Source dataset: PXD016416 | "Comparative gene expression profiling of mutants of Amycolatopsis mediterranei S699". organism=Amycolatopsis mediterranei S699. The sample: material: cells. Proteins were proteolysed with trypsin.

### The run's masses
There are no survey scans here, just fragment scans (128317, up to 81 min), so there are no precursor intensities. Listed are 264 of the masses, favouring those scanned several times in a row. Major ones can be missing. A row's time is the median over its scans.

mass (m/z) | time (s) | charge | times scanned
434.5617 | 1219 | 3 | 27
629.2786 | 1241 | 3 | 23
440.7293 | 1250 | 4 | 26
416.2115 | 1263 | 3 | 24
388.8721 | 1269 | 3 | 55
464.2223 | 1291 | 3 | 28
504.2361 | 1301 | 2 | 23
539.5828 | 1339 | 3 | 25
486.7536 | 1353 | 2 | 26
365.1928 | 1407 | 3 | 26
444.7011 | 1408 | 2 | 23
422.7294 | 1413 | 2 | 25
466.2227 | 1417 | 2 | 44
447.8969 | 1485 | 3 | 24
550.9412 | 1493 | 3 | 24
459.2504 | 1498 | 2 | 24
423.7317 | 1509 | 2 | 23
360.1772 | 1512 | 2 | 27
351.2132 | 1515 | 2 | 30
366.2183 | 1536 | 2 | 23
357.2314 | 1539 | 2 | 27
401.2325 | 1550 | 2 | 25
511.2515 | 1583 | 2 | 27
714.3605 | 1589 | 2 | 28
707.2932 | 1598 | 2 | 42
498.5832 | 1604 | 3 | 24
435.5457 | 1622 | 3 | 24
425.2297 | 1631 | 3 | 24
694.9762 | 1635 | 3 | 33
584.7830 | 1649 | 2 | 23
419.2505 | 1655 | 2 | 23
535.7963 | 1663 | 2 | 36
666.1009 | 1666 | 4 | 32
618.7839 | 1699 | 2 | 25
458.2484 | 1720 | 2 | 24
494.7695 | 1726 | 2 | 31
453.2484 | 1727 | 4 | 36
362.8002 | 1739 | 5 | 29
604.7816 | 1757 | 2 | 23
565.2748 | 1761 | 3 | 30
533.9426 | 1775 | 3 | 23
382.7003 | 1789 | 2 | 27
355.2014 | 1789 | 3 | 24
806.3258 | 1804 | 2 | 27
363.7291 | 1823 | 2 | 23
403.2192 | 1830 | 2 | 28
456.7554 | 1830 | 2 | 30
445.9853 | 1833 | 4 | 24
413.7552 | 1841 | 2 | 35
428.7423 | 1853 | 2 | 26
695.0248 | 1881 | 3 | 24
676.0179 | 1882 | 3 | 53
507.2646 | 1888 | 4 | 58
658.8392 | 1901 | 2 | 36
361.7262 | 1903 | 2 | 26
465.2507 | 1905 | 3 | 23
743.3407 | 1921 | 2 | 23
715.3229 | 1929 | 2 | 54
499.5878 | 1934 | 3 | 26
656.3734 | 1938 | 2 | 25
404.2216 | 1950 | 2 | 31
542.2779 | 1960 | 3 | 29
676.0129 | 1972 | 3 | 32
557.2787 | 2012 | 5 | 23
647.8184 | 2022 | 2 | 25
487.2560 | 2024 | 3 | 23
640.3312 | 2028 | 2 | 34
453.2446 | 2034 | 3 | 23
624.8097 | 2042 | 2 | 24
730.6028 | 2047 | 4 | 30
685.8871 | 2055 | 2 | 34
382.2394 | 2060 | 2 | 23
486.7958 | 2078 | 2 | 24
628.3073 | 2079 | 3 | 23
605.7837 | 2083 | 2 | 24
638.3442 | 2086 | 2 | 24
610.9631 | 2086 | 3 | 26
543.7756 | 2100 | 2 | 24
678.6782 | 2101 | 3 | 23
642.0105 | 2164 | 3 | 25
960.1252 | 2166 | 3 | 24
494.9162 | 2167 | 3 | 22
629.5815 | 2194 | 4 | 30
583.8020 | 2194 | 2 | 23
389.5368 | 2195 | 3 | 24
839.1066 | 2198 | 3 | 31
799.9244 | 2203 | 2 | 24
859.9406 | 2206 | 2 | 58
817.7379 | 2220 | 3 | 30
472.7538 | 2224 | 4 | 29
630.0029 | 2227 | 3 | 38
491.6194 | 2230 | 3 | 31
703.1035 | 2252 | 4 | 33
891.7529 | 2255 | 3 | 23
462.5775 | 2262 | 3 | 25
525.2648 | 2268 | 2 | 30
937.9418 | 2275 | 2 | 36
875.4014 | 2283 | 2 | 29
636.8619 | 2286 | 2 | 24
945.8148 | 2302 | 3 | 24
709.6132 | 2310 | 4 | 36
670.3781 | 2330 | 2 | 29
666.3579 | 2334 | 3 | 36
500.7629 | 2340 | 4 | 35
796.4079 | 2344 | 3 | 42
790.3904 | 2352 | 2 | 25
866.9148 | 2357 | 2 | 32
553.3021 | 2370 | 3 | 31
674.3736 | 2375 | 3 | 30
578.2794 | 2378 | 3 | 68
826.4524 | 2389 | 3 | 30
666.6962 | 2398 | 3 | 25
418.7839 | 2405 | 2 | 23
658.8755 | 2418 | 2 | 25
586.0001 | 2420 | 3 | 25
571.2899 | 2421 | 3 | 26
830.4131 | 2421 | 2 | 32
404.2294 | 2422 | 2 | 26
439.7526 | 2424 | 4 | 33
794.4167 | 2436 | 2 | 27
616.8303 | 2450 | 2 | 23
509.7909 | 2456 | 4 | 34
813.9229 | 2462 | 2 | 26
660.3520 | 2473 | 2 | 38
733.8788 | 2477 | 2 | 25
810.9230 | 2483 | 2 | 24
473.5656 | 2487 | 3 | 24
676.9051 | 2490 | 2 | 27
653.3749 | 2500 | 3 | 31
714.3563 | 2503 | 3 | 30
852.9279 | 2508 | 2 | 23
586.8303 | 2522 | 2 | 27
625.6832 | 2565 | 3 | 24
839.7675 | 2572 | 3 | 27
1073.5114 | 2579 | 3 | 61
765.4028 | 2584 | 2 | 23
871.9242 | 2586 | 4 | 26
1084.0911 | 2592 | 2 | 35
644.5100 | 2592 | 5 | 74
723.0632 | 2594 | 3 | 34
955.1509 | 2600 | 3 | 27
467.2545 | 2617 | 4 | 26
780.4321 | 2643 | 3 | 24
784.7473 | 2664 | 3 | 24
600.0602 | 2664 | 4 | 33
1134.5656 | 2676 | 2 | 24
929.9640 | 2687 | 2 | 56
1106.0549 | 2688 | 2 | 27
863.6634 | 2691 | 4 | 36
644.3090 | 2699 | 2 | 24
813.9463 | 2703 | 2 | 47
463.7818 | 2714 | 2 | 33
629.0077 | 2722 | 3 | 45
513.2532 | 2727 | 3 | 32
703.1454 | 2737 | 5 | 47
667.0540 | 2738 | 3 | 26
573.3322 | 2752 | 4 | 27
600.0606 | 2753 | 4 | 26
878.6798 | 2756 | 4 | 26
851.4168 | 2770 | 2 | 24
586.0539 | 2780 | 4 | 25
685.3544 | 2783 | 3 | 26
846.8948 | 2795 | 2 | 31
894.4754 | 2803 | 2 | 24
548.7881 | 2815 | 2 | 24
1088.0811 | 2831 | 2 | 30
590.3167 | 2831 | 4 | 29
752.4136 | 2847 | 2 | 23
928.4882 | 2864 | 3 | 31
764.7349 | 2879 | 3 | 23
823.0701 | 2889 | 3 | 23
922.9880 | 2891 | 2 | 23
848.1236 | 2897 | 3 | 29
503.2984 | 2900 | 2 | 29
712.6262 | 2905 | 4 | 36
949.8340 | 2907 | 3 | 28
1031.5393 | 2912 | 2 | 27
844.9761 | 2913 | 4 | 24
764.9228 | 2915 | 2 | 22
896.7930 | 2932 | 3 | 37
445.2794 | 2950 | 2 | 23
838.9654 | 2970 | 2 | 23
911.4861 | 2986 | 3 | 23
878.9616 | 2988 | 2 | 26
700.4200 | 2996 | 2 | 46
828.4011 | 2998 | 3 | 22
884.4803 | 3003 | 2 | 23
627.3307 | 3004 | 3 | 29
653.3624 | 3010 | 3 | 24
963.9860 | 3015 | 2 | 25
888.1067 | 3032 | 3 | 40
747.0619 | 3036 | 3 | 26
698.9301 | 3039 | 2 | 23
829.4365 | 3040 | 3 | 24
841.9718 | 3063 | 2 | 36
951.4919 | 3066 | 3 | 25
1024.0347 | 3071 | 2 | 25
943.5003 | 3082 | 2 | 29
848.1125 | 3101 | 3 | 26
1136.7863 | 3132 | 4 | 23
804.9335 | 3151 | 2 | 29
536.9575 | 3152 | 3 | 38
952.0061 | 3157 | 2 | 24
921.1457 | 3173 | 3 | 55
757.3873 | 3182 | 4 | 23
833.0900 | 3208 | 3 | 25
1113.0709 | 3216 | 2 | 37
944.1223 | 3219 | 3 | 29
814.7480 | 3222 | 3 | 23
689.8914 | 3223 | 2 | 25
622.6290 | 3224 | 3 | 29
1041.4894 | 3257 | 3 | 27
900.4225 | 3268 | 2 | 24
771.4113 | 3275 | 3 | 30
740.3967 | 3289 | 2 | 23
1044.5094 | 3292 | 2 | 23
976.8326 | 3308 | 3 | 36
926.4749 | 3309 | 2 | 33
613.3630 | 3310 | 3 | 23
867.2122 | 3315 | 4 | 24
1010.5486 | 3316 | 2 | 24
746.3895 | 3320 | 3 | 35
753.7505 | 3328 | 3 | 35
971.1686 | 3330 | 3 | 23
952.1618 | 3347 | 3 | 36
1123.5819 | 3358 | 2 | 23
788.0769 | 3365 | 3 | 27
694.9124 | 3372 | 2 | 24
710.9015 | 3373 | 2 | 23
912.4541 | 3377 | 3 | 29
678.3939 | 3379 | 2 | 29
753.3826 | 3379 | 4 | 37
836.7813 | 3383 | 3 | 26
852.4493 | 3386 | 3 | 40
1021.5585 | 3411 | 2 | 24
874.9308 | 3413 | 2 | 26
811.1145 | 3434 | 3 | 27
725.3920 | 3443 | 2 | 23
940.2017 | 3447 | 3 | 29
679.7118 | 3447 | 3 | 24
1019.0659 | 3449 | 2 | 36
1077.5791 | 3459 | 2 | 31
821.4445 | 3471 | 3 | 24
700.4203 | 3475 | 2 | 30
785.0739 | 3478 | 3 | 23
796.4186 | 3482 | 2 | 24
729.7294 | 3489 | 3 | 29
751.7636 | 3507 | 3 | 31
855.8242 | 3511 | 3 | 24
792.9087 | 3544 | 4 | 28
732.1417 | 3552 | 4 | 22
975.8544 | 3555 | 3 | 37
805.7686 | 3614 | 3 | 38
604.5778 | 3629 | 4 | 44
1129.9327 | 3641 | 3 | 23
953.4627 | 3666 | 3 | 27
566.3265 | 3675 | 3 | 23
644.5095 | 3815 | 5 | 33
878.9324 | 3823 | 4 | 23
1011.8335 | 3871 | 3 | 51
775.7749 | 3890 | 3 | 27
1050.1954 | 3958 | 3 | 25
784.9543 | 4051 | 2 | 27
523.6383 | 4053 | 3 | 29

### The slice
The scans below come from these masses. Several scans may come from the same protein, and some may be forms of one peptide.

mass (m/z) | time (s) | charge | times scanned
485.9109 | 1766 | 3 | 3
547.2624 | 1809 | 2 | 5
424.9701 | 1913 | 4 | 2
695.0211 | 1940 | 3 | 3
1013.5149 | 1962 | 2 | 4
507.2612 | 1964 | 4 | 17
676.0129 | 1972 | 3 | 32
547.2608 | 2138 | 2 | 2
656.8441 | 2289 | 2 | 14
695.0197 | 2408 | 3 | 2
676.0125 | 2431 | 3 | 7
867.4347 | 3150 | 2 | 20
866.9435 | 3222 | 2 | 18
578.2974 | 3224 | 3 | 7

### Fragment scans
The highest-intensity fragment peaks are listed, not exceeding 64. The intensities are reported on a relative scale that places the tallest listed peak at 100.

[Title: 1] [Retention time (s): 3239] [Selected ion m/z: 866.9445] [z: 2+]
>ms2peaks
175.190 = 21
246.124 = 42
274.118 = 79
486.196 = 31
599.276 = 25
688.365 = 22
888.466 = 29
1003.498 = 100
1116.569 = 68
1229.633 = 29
Interpreted peaks: {"y6+": 688.37, "y8+ +TV": 888.47, "y9+ +D": 1003.50, "y10+ +L": 1116.57, "b2+ +SW": 274.12, "b4-H2O+": 486.20, "b5-H2O+": 599.28, "a2+": 246.12}
Candidate peptides:
1. SWTELLDTVNGQLEK (90%)

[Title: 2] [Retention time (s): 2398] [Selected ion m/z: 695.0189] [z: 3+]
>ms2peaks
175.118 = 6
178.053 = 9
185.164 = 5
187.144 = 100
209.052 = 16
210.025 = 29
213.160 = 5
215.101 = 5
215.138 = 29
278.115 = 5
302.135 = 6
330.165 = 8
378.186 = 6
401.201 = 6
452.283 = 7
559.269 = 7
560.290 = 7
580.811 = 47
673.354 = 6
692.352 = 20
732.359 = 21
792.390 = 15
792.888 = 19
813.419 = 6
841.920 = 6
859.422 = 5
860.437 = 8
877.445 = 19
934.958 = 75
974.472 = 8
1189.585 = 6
Interpreted peaks: {"y1+ +R": 175.12, "y7+": 732.36, "y12++": 692.35, "y14++ +AE": 792.39, "y15++ +V": 841.92, "y16++ +A": 877.45, "y17++ +D": 934.96, "b2+ +TL": 215.14, "b3+ +D": 330.17, "b4+ +A": 401.20, "a2+": 187.14, "y14++ isotope": 792.89}
Candidate peptides:
1. TLDAVAEH(+57.02)SELKGDQVTGR (20%)
2. TLDAVAEHSE(+57.02)LKGDQVTGR (15%)
Too few site-determining ions to place the modification firmly.

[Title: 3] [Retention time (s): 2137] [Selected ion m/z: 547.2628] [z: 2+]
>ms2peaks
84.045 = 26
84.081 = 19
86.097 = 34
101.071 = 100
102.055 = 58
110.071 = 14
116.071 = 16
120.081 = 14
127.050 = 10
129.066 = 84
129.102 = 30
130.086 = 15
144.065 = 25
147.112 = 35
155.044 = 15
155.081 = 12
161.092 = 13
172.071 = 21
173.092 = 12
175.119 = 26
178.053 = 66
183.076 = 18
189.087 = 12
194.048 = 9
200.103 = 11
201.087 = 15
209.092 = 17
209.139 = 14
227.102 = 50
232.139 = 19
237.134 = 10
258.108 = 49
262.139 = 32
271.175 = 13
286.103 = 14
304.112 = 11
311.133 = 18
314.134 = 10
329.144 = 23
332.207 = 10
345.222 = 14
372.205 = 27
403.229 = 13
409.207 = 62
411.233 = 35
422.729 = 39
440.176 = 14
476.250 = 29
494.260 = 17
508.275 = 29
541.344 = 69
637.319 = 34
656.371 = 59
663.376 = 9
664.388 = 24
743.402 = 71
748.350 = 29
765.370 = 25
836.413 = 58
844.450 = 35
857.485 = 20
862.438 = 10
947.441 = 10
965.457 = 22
Interpreted peaks: {"y1+ +K": 147.11, "y2+ +D": 262.14, "y3+ +F": 409.21, "y4+ +V": 508.28, "y5+ +E": 637.32, "y6+ +Q": 765.37, "y7+ +A": 836.41, "y8+ +E": 965.46, "b2+ +GA": 129.07, "b3+ +E": 258.11, "b4+ +A": 329.14, "y1-H2O+": 129.10, "y1-NH3+": 130.09, "y6-NH3+": 748.35, "y8-H2O+": 947.44, "b4-H2O+": 311.13, "b5-NH3+": 440.18, "a2+": 101.07, "E-H2O immonium": 84.05, "K-NH3 immonium": 84.08, "E immonium": 102.06, "F immonium": 120.08}
Candidate peptides:
1. GAEAQEVFDK (99%)

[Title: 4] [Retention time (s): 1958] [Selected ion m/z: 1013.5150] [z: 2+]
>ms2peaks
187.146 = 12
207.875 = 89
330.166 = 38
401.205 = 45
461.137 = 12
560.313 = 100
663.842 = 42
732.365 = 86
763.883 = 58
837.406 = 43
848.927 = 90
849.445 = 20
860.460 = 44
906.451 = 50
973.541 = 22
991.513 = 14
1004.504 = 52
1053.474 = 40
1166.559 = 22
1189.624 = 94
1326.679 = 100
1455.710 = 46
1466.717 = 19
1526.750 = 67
Interpreted peaks: {"y5+": 560.31, "y7+ +GD": 732.37, "y8+ +K": 860.46, "y9+ +L": 973.54, "y11+ +SE": 1189.62, "y12+ +H": 1326.68, "y12++": 663.84, "y13+ +E": 1455.71, "y14+ +A": 1526.75, "y14++": 763.88, "y16++ +AV": 848.93, "y17++ +D": 906.45, "b3+ +TLD": 330.17, "b4+ +A": 401.21, "b8+": 837.41, "b10+ +SE": 1053.47, "b11+ +L": 1166.56, "b14+ +KGD": 1466.72, "a2+": 187.15, "precursor-H2O++": 1004.50}
Candidate peptides:
1. TLDAVAEHSELKGDQVTGR (99%)

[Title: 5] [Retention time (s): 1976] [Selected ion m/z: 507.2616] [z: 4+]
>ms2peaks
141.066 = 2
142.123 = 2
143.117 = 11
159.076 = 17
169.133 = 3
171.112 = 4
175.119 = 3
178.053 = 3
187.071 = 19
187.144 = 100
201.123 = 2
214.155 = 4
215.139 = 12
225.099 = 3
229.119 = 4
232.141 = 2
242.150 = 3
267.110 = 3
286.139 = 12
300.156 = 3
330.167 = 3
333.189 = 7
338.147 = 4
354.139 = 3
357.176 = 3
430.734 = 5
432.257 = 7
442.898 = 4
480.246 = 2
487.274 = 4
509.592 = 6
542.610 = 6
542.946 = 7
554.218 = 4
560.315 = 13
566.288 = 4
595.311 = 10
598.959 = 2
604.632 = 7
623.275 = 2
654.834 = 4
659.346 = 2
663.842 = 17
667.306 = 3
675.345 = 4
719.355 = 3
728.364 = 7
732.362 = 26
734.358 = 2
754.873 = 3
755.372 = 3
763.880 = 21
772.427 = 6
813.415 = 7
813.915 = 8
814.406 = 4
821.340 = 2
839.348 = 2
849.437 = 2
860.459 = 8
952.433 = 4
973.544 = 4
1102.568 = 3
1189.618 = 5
Same neutral mass as scan 4, at another charge and at about the same time. Recurring here: that scan's b3+, y5+, y7+, y8+, y9+, y11+, y12++ and y14++.
Interpreted peaks: {"y1+ +R": 175.12, "y2+ +G": 232.14, "y3+ +T": 333.19, "y4+ +V": 432.26, "y5+ +Q": 560.32, "y6+ +D": 675.35, "y7+ +G": 732.36, "y8+ +K": 860.46, "y8++": 430.73, "y9+ +L": 973.54, "y9++": 487.27, "y11+ +SE": 1189.62, "y11++": 595.31, "y12++ +H": 663.84, "y12+++": 442.90, "y13++ +E": 728.36, "y14++ +A": 763.88, "y14+++": 509.59, "y15++ +V": 813.42, "y15+++": 542.61, "y16+++ +A": 566.29, "y17+++ +D": 604.63, "b2+ +TL": 215.14, "b3+ +D": 330.17, "y12-H2O++": 654.83, "y13-H2O++": 719.36, "y14-H2O++": 754.87, "y14-NH3++": 755.37, "a2+": 187.14, "int TG-H2O": 141.07, "int AV-CO": 143.12, "int TG": 159.08, "int AV": 171.11, "int DA": 187.07, "int VT": 201.12, "int HS": 225.10, "int LD": 229.12, "int AVA": 242.15, "int EH": 267.11, "int DAV": 286.14, "int LDA": 300.16, "int AEH": 338.15, "int EHS": 354.14, "int DAVA": 357.18, "y15+++ isotope": 542.95, "y15++ isotope": 813.92}
Candidate peptides:
1. TLDAVAEHSELKGDQVTGR (99%)

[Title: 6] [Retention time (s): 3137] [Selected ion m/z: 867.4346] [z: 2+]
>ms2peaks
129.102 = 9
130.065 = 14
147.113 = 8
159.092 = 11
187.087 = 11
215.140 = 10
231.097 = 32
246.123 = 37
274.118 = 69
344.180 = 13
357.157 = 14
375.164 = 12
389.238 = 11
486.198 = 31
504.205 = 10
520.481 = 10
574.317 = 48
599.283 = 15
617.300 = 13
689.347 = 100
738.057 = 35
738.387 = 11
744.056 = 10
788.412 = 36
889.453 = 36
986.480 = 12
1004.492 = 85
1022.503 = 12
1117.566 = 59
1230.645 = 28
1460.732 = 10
Relative to scan 1, this peptide measures about 0.98 Da heavier. Recurring here: scan 1's b2+. Moved by the same mass: scan 1's y6+ to 689.35, y8+ to 889.45, y9+ to 1004.49, y10+ to 1117.57.
Interpreted peaks: {"y1+ +K": 147.11, "y3+ +LE": 389.24, "y5+ +GQ": 574.32, "y6+ +N(+0.98)": 689.35, "y7+ +V": 788.41, "y8+ +T": 889.45, "y9+ +D": 1004.49, "y10+ +L": 1117.57, "y11+ +L": 1230.65, "y13+ +TE": 1460.73, "b2+ +SW": 274.12, "b3+ +T": 375.16, "b4+ +E": 504.21, "b5+ +L": 617.30, "y1-H2O+": 129.10, "y9-H2O+": 986.48, "b3-H2O+": 357.16, "b4-H2O+": 486.20, "b5-H2O+": 599.28, "a2+": 246.12, "int TE": 231.10, "int TEL": 344.18, "W immonium": 159.09}
Candidate peptides:
1. SWTELLDTVN(+0.98)GQLEK (99%)

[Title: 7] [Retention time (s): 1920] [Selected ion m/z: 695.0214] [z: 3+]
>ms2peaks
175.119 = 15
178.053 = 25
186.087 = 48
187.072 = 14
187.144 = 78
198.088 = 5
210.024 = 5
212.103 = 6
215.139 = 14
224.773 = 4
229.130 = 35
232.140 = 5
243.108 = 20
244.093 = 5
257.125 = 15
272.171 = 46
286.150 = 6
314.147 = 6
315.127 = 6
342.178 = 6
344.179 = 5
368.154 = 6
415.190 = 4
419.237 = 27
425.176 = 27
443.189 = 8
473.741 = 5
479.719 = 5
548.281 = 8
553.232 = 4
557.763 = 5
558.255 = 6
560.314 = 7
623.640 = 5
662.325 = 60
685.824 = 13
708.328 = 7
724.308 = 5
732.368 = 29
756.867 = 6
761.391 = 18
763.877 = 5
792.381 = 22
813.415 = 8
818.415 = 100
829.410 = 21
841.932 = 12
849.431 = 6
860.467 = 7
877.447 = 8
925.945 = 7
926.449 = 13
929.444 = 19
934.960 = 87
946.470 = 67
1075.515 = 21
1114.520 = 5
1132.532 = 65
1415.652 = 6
Interpreted peaks: {"y1+ +R": 175.12, "y2+ +G": 232.14, "y5+ +QVT": 560.31, "y7+ +GD": 732.37, "y8+ +K": 860.47, "y13++": 756.87, "y14++ +A": 792.38, "y15++ +V": 841.93, "y16++ +A": 877.45, "y17++ +D": 934.96, "y17+++": 623.64, "b2+ +TL": 215.14, "b17++": 926.45, "y17-H2O++": 925.95, "b18-NH3++": 946.47, "a2+": 187.14}
Candidate peptides:
1. TLDAVAEH(+57.02)SELKGDQVTGR (30%)
2. TLDAVAEHSE(+57.02)LKGDQVTGR (20%)
3. TLDAVAE(+57.02)HSELKGDQVTGR (15%)
Too few site-determining ions to place the modification firmly.

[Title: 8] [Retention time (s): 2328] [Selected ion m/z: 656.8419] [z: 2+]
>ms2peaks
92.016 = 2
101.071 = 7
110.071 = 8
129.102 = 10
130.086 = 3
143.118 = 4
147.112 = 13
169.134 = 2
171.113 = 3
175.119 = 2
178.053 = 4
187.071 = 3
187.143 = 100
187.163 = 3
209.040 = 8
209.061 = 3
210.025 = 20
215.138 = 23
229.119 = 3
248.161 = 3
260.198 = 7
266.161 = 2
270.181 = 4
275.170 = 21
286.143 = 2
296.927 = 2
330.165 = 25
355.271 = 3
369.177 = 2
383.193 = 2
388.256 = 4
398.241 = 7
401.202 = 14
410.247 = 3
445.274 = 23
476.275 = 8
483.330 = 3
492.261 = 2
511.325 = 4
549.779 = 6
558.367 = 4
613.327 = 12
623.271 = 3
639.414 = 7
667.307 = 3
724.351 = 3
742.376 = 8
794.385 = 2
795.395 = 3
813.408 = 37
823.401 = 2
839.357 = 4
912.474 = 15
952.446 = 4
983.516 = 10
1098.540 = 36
Against scan 4, the neutral mass is about 713.35 Da lighter. Shared peaks include that scan's b3+ and b4+. Shifted by that mass: scan 4's y8+ to 147.11 (y1+ here), y9+ to 260.20 (y2+ here), y11+ to 476.28 (y4+ here), y12+ to 613.33 (y5+ here), y13+ to 742.38 (y6+ here).
Interpreted peaks: {"y1+ +K": 147.11, "y2+ +L": 260.20, "y4+ +SE": 476.28, "y5+ +H": 613.33, "y6+ +E": 742.38, "y7+ +A": 813.41, "y8+ +V": 912.47, "y9+ +A": 983.52, "y9++": 492.26, "y10+ +D": 1098.54, "y10++": 549.78, "b2+ +TL": 215.14, "b3+ +D": 330.17, "b4+ +A": 401.20, "y1-H2O+": 129.10, "y1-NH3+": 130.09, "y7-H2O+": 795.40, "b4-H2O+": 383.19, "a2+": 187.14, "int AV-CO": 143.12, "int AV": 171.11, "int DA": 187.07, "int LD": 229.12, "H immonium": 110.07}
Candidate peptides:
1. TLDAVAEHSELK (99%)

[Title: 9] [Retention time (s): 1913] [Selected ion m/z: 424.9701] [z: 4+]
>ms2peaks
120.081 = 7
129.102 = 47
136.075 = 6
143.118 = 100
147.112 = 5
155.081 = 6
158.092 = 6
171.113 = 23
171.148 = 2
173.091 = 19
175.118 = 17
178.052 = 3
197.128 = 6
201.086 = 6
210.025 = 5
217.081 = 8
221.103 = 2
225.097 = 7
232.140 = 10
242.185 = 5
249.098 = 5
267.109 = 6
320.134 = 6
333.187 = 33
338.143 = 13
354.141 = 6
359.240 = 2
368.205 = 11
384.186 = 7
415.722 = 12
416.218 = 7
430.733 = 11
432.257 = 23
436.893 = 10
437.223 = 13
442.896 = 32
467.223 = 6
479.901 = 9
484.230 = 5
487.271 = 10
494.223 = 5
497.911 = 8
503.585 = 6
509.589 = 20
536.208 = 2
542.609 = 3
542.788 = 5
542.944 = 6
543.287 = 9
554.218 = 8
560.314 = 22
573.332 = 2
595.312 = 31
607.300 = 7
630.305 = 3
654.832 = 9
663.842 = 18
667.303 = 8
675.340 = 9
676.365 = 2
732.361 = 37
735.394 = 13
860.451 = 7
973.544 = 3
Relative to scan 4, the neutral mass is about 329.16 Da lighter. The peaks in common include scan 4's y5+, y7+, y8+, y9+ and y12++.
Interpreted peaks: {"y1+ +R": 175.12, "y2+ +G": 232.14, "y3+ +T": 333.19, "y4+ +V": 432.26, "y5+ +Q": 560.31, "y6+ +D": 675.34, "y7+ +G": 732.36, "y8+ +K": 860.45, "y8++": 430.73, "y9+ +L": 973.54, "y9++": 487.27, "y11++ +SE": 595.31, "y12++ +H": 663.84, "y12+++": 442.90, "y14+++ +AE": 509.59, "y15+++ +V": 542.61, "b2+ +AV": 171.11, "y1-NH3+": 158.09, "y5-NH3+": 543.29, "y10-H2O++": 542.79, "y12-H2O++": 654.83, "a2+": 143.12, "int AE-CO": 173.09, "int AE": 201.09, "int SE": 217.08, "int HS": 225.10, "int LK": 242.19, "int EH-H2O": 249.10, "int EH": 267.11, "int AEH-H2O": 320.13, "int AEH": 338.14, "int EHS": 354.14, "int HSEL": 467.22}
Candidate peptides:
1. AVAEHSELKGDQVTGR (99%)

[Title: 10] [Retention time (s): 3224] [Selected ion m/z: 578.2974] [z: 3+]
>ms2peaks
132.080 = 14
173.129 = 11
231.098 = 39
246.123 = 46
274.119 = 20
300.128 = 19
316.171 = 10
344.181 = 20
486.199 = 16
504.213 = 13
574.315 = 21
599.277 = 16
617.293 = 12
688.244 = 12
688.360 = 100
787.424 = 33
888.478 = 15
Same neutral mass as scan 1, at another charge and at about the same time. Recurring here: scan 1's b2+, y6+ and y8+.
Interpreted peaks: {"y5+": 574.32, "y6+ +N": 688.36, "y7+ +V": 787.42, "y8+ +T": 888.48, "b2+ +SW": 274.12, "b4+ +TE": 504.21, "b5+ +L": 617.29, "b4-H2O+": 486.20, "b5-H2O+": 599.28, "a2+": 246.12, "int TE": 231.10, "int NGQ": 300.13, "int TEL": 344.18}
Candidate peptides:
1. SWTELLDTVNGQLEK (99%)

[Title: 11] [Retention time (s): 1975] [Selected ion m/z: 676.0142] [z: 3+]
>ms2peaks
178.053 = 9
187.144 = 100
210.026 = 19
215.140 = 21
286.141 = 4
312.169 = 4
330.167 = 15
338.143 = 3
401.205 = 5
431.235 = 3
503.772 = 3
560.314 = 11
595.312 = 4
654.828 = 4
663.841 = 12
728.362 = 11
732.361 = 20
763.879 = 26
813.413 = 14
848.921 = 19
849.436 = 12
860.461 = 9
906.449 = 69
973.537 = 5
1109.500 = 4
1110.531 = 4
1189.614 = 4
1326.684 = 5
The same neutral mass as scan 5, in a different charge state and at about the same time. The peaks in common include that scan's y8+, y9+, y11+, y11++, y12++, y13++, y14++ and y15++.
Interpreted peaks: {"y5+": 560.31, "y7+ +GD": 732.36, "y8+ +K": 860.46, "y9+ +L": 973.54, "y11+ +SE": 1189.61, "y11++": 595.31, "y12+ +H": 1326.68, "y12++": 663.84, "y13++ +E": 728.36, "y14++ +A": 763.88, "y15++ +V": 813.41, "y16++ +A": 848.92, "y17++ +D": 906.45, "b2+ +TL": 215.14, "b3+ +D": 330.17, "b4+ +A": 401.21, "y12-H2O++": 654.83, "a2+": 187.14, "int DAV": 286.14, "int AEH": 338.14}
Candidate peptides:
1. TLDAVAEHSELKGDQVTGR (99%)

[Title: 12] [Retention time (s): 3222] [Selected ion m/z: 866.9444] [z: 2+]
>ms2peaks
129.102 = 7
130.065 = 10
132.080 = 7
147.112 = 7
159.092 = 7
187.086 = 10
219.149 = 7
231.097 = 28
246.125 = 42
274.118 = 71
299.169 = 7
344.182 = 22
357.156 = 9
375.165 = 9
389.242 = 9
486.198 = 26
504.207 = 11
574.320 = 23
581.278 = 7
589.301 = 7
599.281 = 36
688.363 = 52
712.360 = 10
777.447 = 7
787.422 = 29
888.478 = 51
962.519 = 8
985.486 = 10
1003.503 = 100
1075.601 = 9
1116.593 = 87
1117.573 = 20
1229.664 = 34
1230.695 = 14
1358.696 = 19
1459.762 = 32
Same precursor as scan 1 and at about the same time. Recurring here: that scan's b2+, y6+, y8+, y9+ and y10+.
Interpreted peaks: {"y1+ +K": 147.11, "y3+ +LE": 389.24, "y5+ +GQ": 574.32, "y6+ +N": 688.36, "y7+ +V": 787.42, "y8+ +T": 888.48, "y9+ +D": 1003.50, "y10+ +L": 1116.59, "y11+ +L": 1229.66, "y12+ +E": 1358.70, "y13+ +T": 1459.76, "b2+ +SW": 274.12, "b3+ +T": 375.17, "b4+ +E": 504.21, "y1-H2O+": 129.10, "y9-H2O+": 985.49, "b3-H2O+": 357.16, "b4-H2O+": 486.20, "b5-H2O+": 599.28, "b6-H2O+": 712.36, "a2+": 246.13, "int TE": 231.10, "int GQL": 299.17, "int TEL": 344.18, "W immonium": 159.09}
Candidate peptides:
1. SWTELLDTVNGQLEK (99%)

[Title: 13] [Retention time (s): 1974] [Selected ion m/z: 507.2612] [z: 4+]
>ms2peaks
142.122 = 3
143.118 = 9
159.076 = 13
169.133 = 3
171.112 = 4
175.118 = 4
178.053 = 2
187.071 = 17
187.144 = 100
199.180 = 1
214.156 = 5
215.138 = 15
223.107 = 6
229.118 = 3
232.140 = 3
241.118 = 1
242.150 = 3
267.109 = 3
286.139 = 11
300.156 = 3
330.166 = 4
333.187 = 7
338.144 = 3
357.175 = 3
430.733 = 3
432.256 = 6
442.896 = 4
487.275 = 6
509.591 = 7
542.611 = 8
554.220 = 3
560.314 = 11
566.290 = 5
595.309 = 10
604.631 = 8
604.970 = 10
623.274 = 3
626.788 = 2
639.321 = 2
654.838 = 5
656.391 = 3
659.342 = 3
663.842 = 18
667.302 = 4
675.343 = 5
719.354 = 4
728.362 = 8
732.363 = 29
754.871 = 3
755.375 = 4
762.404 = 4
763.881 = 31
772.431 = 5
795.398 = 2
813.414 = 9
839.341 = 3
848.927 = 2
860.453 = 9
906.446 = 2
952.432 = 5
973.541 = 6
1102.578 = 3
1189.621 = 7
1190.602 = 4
Same neutral mass as scan 4, in a different charge state and at about the same time. Recurring here: scan 4's y7+, y8+, y9+, y11+, y12++, y14++, y16++ and y17++.
Interpreted peaks: {"y1+ +R": 175.12, "y2+ +G": 232.14, "y3+ +T": 333.19, "y4+ +V": 432.26, "y5+ +Q": 560.31, "y6+ +D": 675.34, "y7+ +G": 732.36, "y8+ +K": 860.45, "y8++": 430.73, "y9+ +L": 973.54, "y9++": 487.28, "y10+ +E": 1102.58, "y11+ +S": 1189.62, "y11++": 595.31, "y12++ +H": 663.84, "y12+++": 442.90, "y13++ +E": 728.36, "y14++ +A": 763.88, "y14+++": 509.59, "y15++ +V": 813.41, "y15+++": 542.61, "y16++ +A": 848.93, "y16+++": 566.29, "y17++ +D": 906.45, "y17+++": 604.63, "b2+ +TL": 215.14, "b3+ +D": 330.17, "y12-H2O++": 654.84, "y13-H2O++": 719.35, "y14-H2O++": 754.87, "y14-NH3++": 755.38, "b12-NH3++": 639.32, "a2+": 187.14, "int AV-CO": 143.12, "int TG": 159.08, "int AV": 171.11, "int DA": 187.07, "int LD": 229.12, "int AVA": 242.15, "int EH": 267.11, "int DAV": 286.14, "int LDA": 300.16, "int AEH": 338.14, "int DAVA": 357.18, "y17+++ isotope": 604.97}
Candidate peptides:
1. TLDAVAEHSELKGDQVTGR (99%)

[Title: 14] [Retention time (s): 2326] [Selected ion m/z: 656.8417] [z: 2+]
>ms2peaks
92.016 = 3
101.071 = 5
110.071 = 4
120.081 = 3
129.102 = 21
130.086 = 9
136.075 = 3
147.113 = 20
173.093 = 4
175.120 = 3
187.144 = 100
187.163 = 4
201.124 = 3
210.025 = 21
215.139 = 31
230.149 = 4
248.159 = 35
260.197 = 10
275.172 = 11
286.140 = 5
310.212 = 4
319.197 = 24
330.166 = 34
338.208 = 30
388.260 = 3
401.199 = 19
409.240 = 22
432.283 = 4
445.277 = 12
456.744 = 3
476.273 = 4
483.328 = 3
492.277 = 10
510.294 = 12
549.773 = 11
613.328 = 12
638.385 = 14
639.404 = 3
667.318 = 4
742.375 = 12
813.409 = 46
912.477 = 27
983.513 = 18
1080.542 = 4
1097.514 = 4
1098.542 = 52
Same precursor as scan 8 and at about the same time. Shared peaks include scan 8's y4+, y5+, y6+, y7+, y8+, y9+, y10+ and y10++.
Interpreted peaks: {"y1+ +K": 147.11, "y2+ +L": 260.20, "y4+ +SE": 476.27, "y5+ +H": 613.33, "y6+ +E": 742.38, "y7+ +A": 813.41, "y8+ +V": 912.48, "y8++": 456.74, "y9+ +A": 983.51, "y10+ +D": 1098.54, "y10++": 549.77, "b2+ +TL": 215.14, "b3+ +D": 330.17, "b4+ +A": 401.20, "y1-H2O+": 129.10, "y1-NH3+": 130.09, "y10-H2O+": 1080.54, "a2+": 187.14, "int DAV": 286.14, "H immonium": 110.07}
Candidate peptides:
1. TLDAVAEHSELK (99%)

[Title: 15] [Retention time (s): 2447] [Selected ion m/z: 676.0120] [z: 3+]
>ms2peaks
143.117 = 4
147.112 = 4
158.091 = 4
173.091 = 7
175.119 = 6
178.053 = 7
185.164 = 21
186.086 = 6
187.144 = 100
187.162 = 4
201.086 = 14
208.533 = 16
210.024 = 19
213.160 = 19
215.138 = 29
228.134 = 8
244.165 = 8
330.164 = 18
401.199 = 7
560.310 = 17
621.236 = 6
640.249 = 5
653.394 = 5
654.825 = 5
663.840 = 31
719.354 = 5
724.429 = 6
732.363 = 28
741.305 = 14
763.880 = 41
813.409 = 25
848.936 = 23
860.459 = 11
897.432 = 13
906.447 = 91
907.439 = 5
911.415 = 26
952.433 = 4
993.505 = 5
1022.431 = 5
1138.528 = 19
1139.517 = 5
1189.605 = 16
Same neutral mass as scan 4, at another charge, but 8 min later. Shared peaks include scan 4's y5+, y7+, y8+, y11+, y12++, y14++, y16++ and y17++.
Interpreted peaks: {"y1+ +R": 175.12, "y5+": 560.31, "y7+ +GD": 732.36, "y8+ +K": 860.46, "y11+ +SEL": 1189.61, "y12++ +H": 663.84, "y14++ +AE": 763.88, "y15++ +V": 813.41, "y16++ +A": 848.94, "y17++ +D": 906.45, "b2+ +TL": 215.14, "b3+ +D": 330.16, "b4+ +A": 401.20, "y1-NH3+": 158.09, "y12-H2O++": 654.83, "y13-H2O++": 719.35, "y17-H2O++": 897.43, "a2+": 187.14, "int AE-CO": 173.09, "int AE": 201.09, "int QV": 228.13}
Candidate peptides:
1. TLDAVAEHSELKGDQVTGR (99%)

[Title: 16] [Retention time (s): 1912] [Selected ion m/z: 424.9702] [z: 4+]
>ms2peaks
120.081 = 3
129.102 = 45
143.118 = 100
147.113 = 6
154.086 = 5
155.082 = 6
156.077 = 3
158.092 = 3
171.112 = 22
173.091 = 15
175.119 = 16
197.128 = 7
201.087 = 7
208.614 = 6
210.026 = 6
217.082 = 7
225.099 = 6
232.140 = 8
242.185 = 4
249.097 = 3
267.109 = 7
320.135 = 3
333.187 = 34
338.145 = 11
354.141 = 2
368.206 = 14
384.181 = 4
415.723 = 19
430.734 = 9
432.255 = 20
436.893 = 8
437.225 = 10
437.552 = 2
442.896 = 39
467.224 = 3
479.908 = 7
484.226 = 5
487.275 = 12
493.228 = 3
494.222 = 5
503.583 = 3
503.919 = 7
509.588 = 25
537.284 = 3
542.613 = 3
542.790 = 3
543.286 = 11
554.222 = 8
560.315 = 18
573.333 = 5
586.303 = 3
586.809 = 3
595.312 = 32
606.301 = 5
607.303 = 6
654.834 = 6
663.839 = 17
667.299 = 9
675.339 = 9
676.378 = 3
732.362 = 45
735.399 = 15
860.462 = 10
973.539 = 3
The same precursor as scan 9 and at about the same time. The peaks in common include scan 9's y8++, y9+, y9++, y11++, y12++, y12+++, y14+++ and y15+++.
Interpreted peaks: {"y1+ +R": 175.12, "y2+ +G": 232.14, "y3+ +T": 333.19, "y4+ +V": 432.26, "y5+ +Q": 560.32, "y6+ +D": 675.34, "y7+ +G": 732.36, "y8+ +K": 860.46, "y8++": 430.73, "y9+ +L": 973.54, "y9++": 487.28, "y11++ +SE": 595.31, "y12++ +H": 663.84, "y12+++": 442.90, "y14+++ +AE": 509.59, "y15+++ +V": 542.61, "b2+ +AV": 171.11, "y1-NH3+": 158.09, "y5-NH3+": 543.29, "y10-H2O++": 542.79, "y11-H2O++": 586.30, "y12-H2O++": 654.83, "a2+": 143.12, "int AE-CO": 173.09, "int AE": 201.09, "int SE": 217.08, "int HS": 225.10, "int LK": 242.19, "int EH-H2O": 249.10, "int EH": 267.11, "int AEH-H2O": 320.14, "int AEH": 338.15, "int EHS": 354.14, "int HSEL": 467.22, "y11-H2O++ isotope": 586.81}
Candidate peptides:
1. AVAEHSELKGDQVTGR (99%)

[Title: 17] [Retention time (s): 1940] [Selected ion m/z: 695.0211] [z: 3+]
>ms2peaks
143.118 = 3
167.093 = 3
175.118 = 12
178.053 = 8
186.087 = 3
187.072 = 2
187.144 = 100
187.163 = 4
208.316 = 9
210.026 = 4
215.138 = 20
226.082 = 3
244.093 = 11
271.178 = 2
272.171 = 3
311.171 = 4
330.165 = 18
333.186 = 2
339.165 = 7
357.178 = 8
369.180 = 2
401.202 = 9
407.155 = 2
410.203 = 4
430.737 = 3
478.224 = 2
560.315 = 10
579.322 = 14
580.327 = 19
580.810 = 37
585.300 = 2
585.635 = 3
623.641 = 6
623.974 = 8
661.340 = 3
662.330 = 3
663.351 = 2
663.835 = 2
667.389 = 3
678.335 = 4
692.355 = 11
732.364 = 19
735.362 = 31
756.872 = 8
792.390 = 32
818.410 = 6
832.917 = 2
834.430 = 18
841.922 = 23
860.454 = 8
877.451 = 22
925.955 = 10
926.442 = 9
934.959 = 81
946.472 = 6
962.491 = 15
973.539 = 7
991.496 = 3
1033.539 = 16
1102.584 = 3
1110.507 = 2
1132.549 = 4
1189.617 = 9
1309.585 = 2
Compared with scan 11, the neutral mass is about 57.02 Da heavier. Shared peaks include scan 11's b2+, b3+, b4+, y5+, y7+, y8+, y9+ and y11+. Moved by the same mass, divided by the ion's charge: scan 11's y12++ to 692.36, y13++ to 756.87, y14++ to 792.39, y15++ to 841.92, y16++ to 877.45.
Interpreted peaks: {"y1+ +R": 175.12, "y3+ +TG": 333.19, "y5+ +QV": 560.32, "y7+ +GD": 732.36, "y8+ +K": 860.45, "y8++": 430.74, "y9+ +L": 973.54, "y10+ +E": 1102.58, "y11+ +S": 1189.62, "y12++ +H(+57.02)": 692.36, "y13++ +E": 756.87, "y14++ +A": 792.39, "y15++ +V": 841.92, "y16++ +A": 877.45, "y16+++": 585.30, "y17++ +D": 934.96, "y17+++": 623.64, "y18++ +L": 991.50, "y18+++": 661.34, "b2+ +TL": 215.14, "b3+ +D": 330.17, "b4+ +A": 401.20, "b10+": 1110.51, "b17++": 926.44, "y15-H2O++": 832.92, "y17-H2O++": 925.96, "a2+": 187.14, "int DA": 187.07, "int DQ": 244.09, "int DAVA": 357.18, "y16+++ isotope": 585.64, "y17+++ isotope": 623.97}
Candidate peptides:
1. TLDAVAEH(+57.02)SELKGDQVTGR (60%)
2. TLDAVAE(+57.02)HSELKGDQVTGR (15%)
Too few site-determining ions to place the modification firmly.

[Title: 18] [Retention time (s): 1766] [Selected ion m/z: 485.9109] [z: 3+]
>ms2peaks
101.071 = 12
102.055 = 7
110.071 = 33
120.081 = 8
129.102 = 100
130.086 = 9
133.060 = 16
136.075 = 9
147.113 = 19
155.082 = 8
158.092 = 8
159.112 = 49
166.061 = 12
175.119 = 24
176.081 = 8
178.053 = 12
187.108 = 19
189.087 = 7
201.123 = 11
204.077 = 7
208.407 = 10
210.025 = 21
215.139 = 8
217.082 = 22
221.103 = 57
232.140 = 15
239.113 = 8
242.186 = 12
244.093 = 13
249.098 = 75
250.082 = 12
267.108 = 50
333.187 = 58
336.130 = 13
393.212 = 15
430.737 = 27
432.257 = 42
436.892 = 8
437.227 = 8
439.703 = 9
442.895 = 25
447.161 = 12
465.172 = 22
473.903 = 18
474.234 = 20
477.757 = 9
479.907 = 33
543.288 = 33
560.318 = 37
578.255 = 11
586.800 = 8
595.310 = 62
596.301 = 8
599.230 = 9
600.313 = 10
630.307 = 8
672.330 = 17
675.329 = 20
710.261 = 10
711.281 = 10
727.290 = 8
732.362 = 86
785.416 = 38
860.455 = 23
Against scan 9, this peptide measures about 241.14 Da lighter. Shared peaks include that scan's y3+, y4+, y5+, y7+, y8+, y8++, y11++ and y12+++.
Interpreted peaks: {"y1+ +R": 175.12, "y2+ +G": 232.14, "y3+ +T": 333.19, "y4+ +V": 432.26, "y5+ +Q": 560.32, "y7+ +GD": 732.36, "y8+ +K": 860.46, "y8++": 430.74, "y11++ +SEL": 595.31, "y12+++ +H": 442.90, "b2+ +EH": 267.11, "y1-NH3+": 158.09, "y5-NH3+": 543.29, "y11-NH3++": 586.80, "b2-H2O+": 249.10, "b3-H2O+": 336.13, "b4-H2O+": 465.17, "b5-H2O+": 578.26, "b8-H2O++": 439.70, "a1+": 102.06, "a2+": 239.11, "precursor-H2O+++": 479.91, "int SE-CO": 189.09, "int VT": 201.12, "int SE": 217.08, "int LK": 242.19, "int DQ": 244.09, "Q immonium": 101.07, "H immonium": 110.07}
Candidate peptides:
1. EHSELKGDQVTGR (99%)

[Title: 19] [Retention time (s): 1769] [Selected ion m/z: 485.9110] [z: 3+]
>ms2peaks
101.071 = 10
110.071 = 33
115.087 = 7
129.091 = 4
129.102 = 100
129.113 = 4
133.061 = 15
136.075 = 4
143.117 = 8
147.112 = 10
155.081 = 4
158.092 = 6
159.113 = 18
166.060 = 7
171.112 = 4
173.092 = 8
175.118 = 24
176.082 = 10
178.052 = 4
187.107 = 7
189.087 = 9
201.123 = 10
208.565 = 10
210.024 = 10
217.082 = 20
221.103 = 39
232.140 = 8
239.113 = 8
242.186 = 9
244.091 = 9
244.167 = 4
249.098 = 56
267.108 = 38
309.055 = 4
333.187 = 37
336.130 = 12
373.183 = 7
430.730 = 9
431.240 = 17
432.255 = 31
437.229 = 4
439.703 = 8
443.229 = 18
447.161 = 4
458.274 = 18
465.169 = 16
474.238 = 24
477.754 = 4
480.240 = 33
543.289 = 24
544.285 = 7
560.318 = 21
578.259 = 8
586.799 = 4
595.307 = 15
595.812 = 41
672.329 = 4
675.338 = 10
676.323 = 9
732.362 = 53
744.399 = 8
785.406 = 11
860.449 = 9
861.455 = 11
The same precursor as scan 18 and at about the same time. Recurring here: scan 18's y2+, y3+, y4+, y5+, y7+, y8+, y8++ and y11++.
Interpreted peaks: {"y1+ +R": 175.12, "y2+ +G": 232.14, "y3+ +T": 333.19, "y4+ +V": 432.26, "y5+ +Q": 560.32, "y6+ +D": 675.34, "y7+ +G": 732.36, "y8+ +K": 860.45, "y8++": 430.73, "y11++ +SEL": 595.31, "b2+ +EH": 267.11, "y1-NH3+": 158.09, "y5-NH3+": 543.29, "y11-NH3++": 586.80, "b2-H2O+": 249.10, "b3-H2O+": 336.13, "b4-H2O+": 465.17, "b5-H2O+": 578.26, "b8-H2O++": 439.70, "a2+": 239.11, "precursor-NH3+++": 480.24, "int SE-CO": 189.09, "int VT": 201.12, "int SE": 217.08, "int LK": 242.19, "int DQ": 244.09, "Q immonium": 101.07, "H immonium": 110.07, "R immonium": 129.11}
Candidate peptides:
1. EHSELKGDQVTGR (99%)

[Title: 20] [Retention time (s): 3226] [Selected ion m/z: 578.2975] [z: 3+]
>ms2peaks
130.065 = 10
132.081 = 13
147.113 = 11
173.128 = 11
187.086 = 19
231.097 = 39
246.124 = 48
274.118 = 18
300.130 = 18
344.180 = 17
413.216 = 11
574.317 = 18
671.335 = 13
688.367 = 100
The same precursor as scan 10 and at about the same time. Shared peaks include that scan's b2+, y5+ and y6+.
Interpreted peaks: {"y1+ +K": 147.11, "y5+": 574.32, "y6+ +N": 688.37, "b2+ +SW": 274.12, "y6-NH3+": 671.34, "a2+": 246.12, "int TE": 231.10, "int NGQ": 300.13, "int TEL": 344.18, "int NGQL": 413.22}
Candidate peptides:
1. SWTELLDTVNGQLEK (90%)

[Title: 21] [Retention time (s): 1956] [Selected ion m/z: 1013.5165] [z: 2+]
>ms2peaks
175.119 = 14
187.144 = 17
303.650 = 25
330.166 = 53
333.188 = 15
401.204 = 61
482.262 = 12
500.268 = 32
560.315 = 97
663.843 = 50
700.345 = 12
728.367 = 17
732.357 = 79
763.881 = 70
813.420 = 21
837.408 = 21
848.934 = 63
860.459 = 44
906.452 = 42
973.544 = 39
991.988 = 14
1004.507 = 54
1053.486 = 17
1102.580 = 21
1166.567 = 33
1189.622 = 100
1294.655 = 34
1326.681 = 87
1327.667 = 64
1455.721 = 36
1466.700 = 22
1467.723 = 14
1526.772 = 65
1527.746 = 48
The same neutral mass as scan 5, in a different charge state and at about the same time. Recurring here: that scan's y7+, y8+, y9+, y11+, y12++, y13++, y14++ and y15++.
Interpreted peaks: {"y1+ +R": 175.12, "y3+ +TG": 333.19, "y5+ +QV": 560.32, "y7+ +GD": 732.36, "y8+ +K": 860.46, "y9+ +L": 973.54, "y10+ +E": 1102.58, "y11+ +S": 1189.62, "y12+ +H": 1326.68, "y12++": 663.84, "y13+ +E": 1455.72, "y13++": 728.37, "y14+ +A": 1526.77, "y14++": 763.88, "y15++ +V": 813.42, "y16++ +A": 848.93, "y17++ +D": 906.45, "b3+ +TLD": 330.17, "b4+ +A": 401.20, "b5+ +V": 500.27, "b7+ +AE": 700.35, "b8+ +H": 837.41, "b10+ +SE": 1053.49, "b11+ +L": 1166.57, "b12+ +K": 1294.66, "b14+ +GD": 1466.70, "b5-H2O+": 482.26, "a2+": 187.14, "precursor-H2O++": 1004.51}
Candidate peptides:
1. TLDAVAEHSELKGDQVTGR (99%)

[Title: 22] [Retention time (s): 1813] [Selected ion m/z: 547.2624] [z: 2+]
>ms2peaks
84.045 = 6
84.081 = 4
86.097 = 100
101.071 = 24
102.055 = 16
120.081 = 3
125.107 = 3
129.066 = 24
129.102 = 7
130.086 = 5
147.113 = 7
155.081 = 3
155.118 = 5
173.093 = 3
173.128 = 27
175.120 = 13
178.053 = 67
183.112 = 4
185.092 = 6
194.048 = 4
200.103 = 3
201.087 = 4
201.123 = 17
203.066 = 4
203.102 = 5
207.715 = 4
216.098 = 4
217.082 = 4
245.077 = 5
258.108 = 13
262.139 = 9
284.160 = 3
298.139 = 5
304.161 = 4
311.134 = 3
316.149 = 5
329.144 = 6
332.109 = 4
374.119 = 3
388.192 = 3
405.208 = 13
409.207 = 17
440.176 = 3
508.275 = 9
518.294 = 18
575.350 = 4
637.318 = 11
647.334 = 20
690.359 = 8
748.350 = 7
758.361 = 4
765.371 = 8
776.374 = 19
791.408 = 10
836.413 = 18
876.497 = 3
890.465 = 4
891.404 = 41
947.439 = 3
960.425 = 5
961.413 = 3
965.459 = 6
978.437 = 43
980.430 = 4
Same precursor as scan 3, but 5 min earlier. Recurring here: that scan's y1+, y2+, y3+, y4+, y5+, y6+, y7+ and y8+.
Interpreted peaks: {"y1+ +K": 147.11, "y2+ +D": 262.14, "y3+ +F": 409.21, "y4+ +V": 508.28, "y5+ +E": 637.32, "y6+ +Q": 765.37, "y7+ +A": 836.41, "y8+ +E": 965.46, "b2+ +GA": 129.07, "b3+ +E": 258.11, "b4+ +A": 329.14, "y1-H2O+": 129.10, "y1-NH3+": 130.09, "y6-NH3+": 748.35, "y8-H2O+": 947.44, "b4-H2O+": 311.13, "b5-NH3+": 440.18, "a2+": 101.07, "E-H2O immonium": 84.05, "K-NH3 immonium": 84.08, "E immonium": 102.06, "F immonium": 120.08}
Candidate peptides:
1. GAEAQEVFDK (99%)
Further peaks fit a co-eluting peptide: LSDEELTER, charge 2, m/z 546.26; its peaks: y1+ 175.12, b2+ 201.12, y2+ 304.16, b3+ 316.15, y3+ 405.21, y4+ 518.29, y5+ 647.33, y6+ 776.37, y7+ 891.40, y8+ 978.44

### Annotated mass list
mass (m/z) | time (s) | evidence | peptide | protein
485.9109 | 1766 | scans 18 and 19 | EHSELKGDQVTGR | tal
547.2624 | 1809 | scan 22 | GAEAQEVFDK | tal
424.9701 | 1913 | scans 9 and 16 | AVAEHSELKGDQVTGR | tal
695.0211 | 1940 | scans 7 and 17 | TLDAVAEH(+57.02)SELKGDQVTGR (uncertain) | tal, if the peptide is right
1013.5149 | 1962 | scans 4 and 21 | TLDAVAEHSELKGDQVTGR | tal
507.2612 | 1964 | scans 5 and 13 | TLDAVAEHSELKGDQVTGR | tal
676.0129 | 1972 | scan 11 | TLDAVAEHSELKGDQVTGR | tal
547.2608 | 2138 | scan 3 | GAEAQEVFDK | tal
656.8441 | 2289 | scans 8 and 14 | TLDAVAEHSELK | tal
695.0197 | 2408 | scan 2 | TLDAVAEH(+57.02)SELKGDQVTGR (only a guess) | tal, if the peptide is right
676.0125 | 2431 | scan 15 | TLDAVAEHSELKGDQVTGR | tal
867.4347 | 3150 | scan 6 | SWTELLDTVN(+0.98)GQLEK | tal
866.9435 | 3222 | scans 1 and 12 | SWTELLDTVNGQLEK | tal
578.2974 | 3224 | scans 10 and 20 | SWTELLDTVNGQLEK | tal

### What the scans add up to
- Scans 1, 3, 4, 5, 6, 8, 9, 10, 11, 12, 13, 14, 15, 16, 18, 19, 20, 21 and 22: 6 peptides of Transaldolase (tal, A0A9R0NVB3). These scans cover residues 299-327 and 353-367 of its 370 residues. Scans 2, 7 and 17 may belong here too.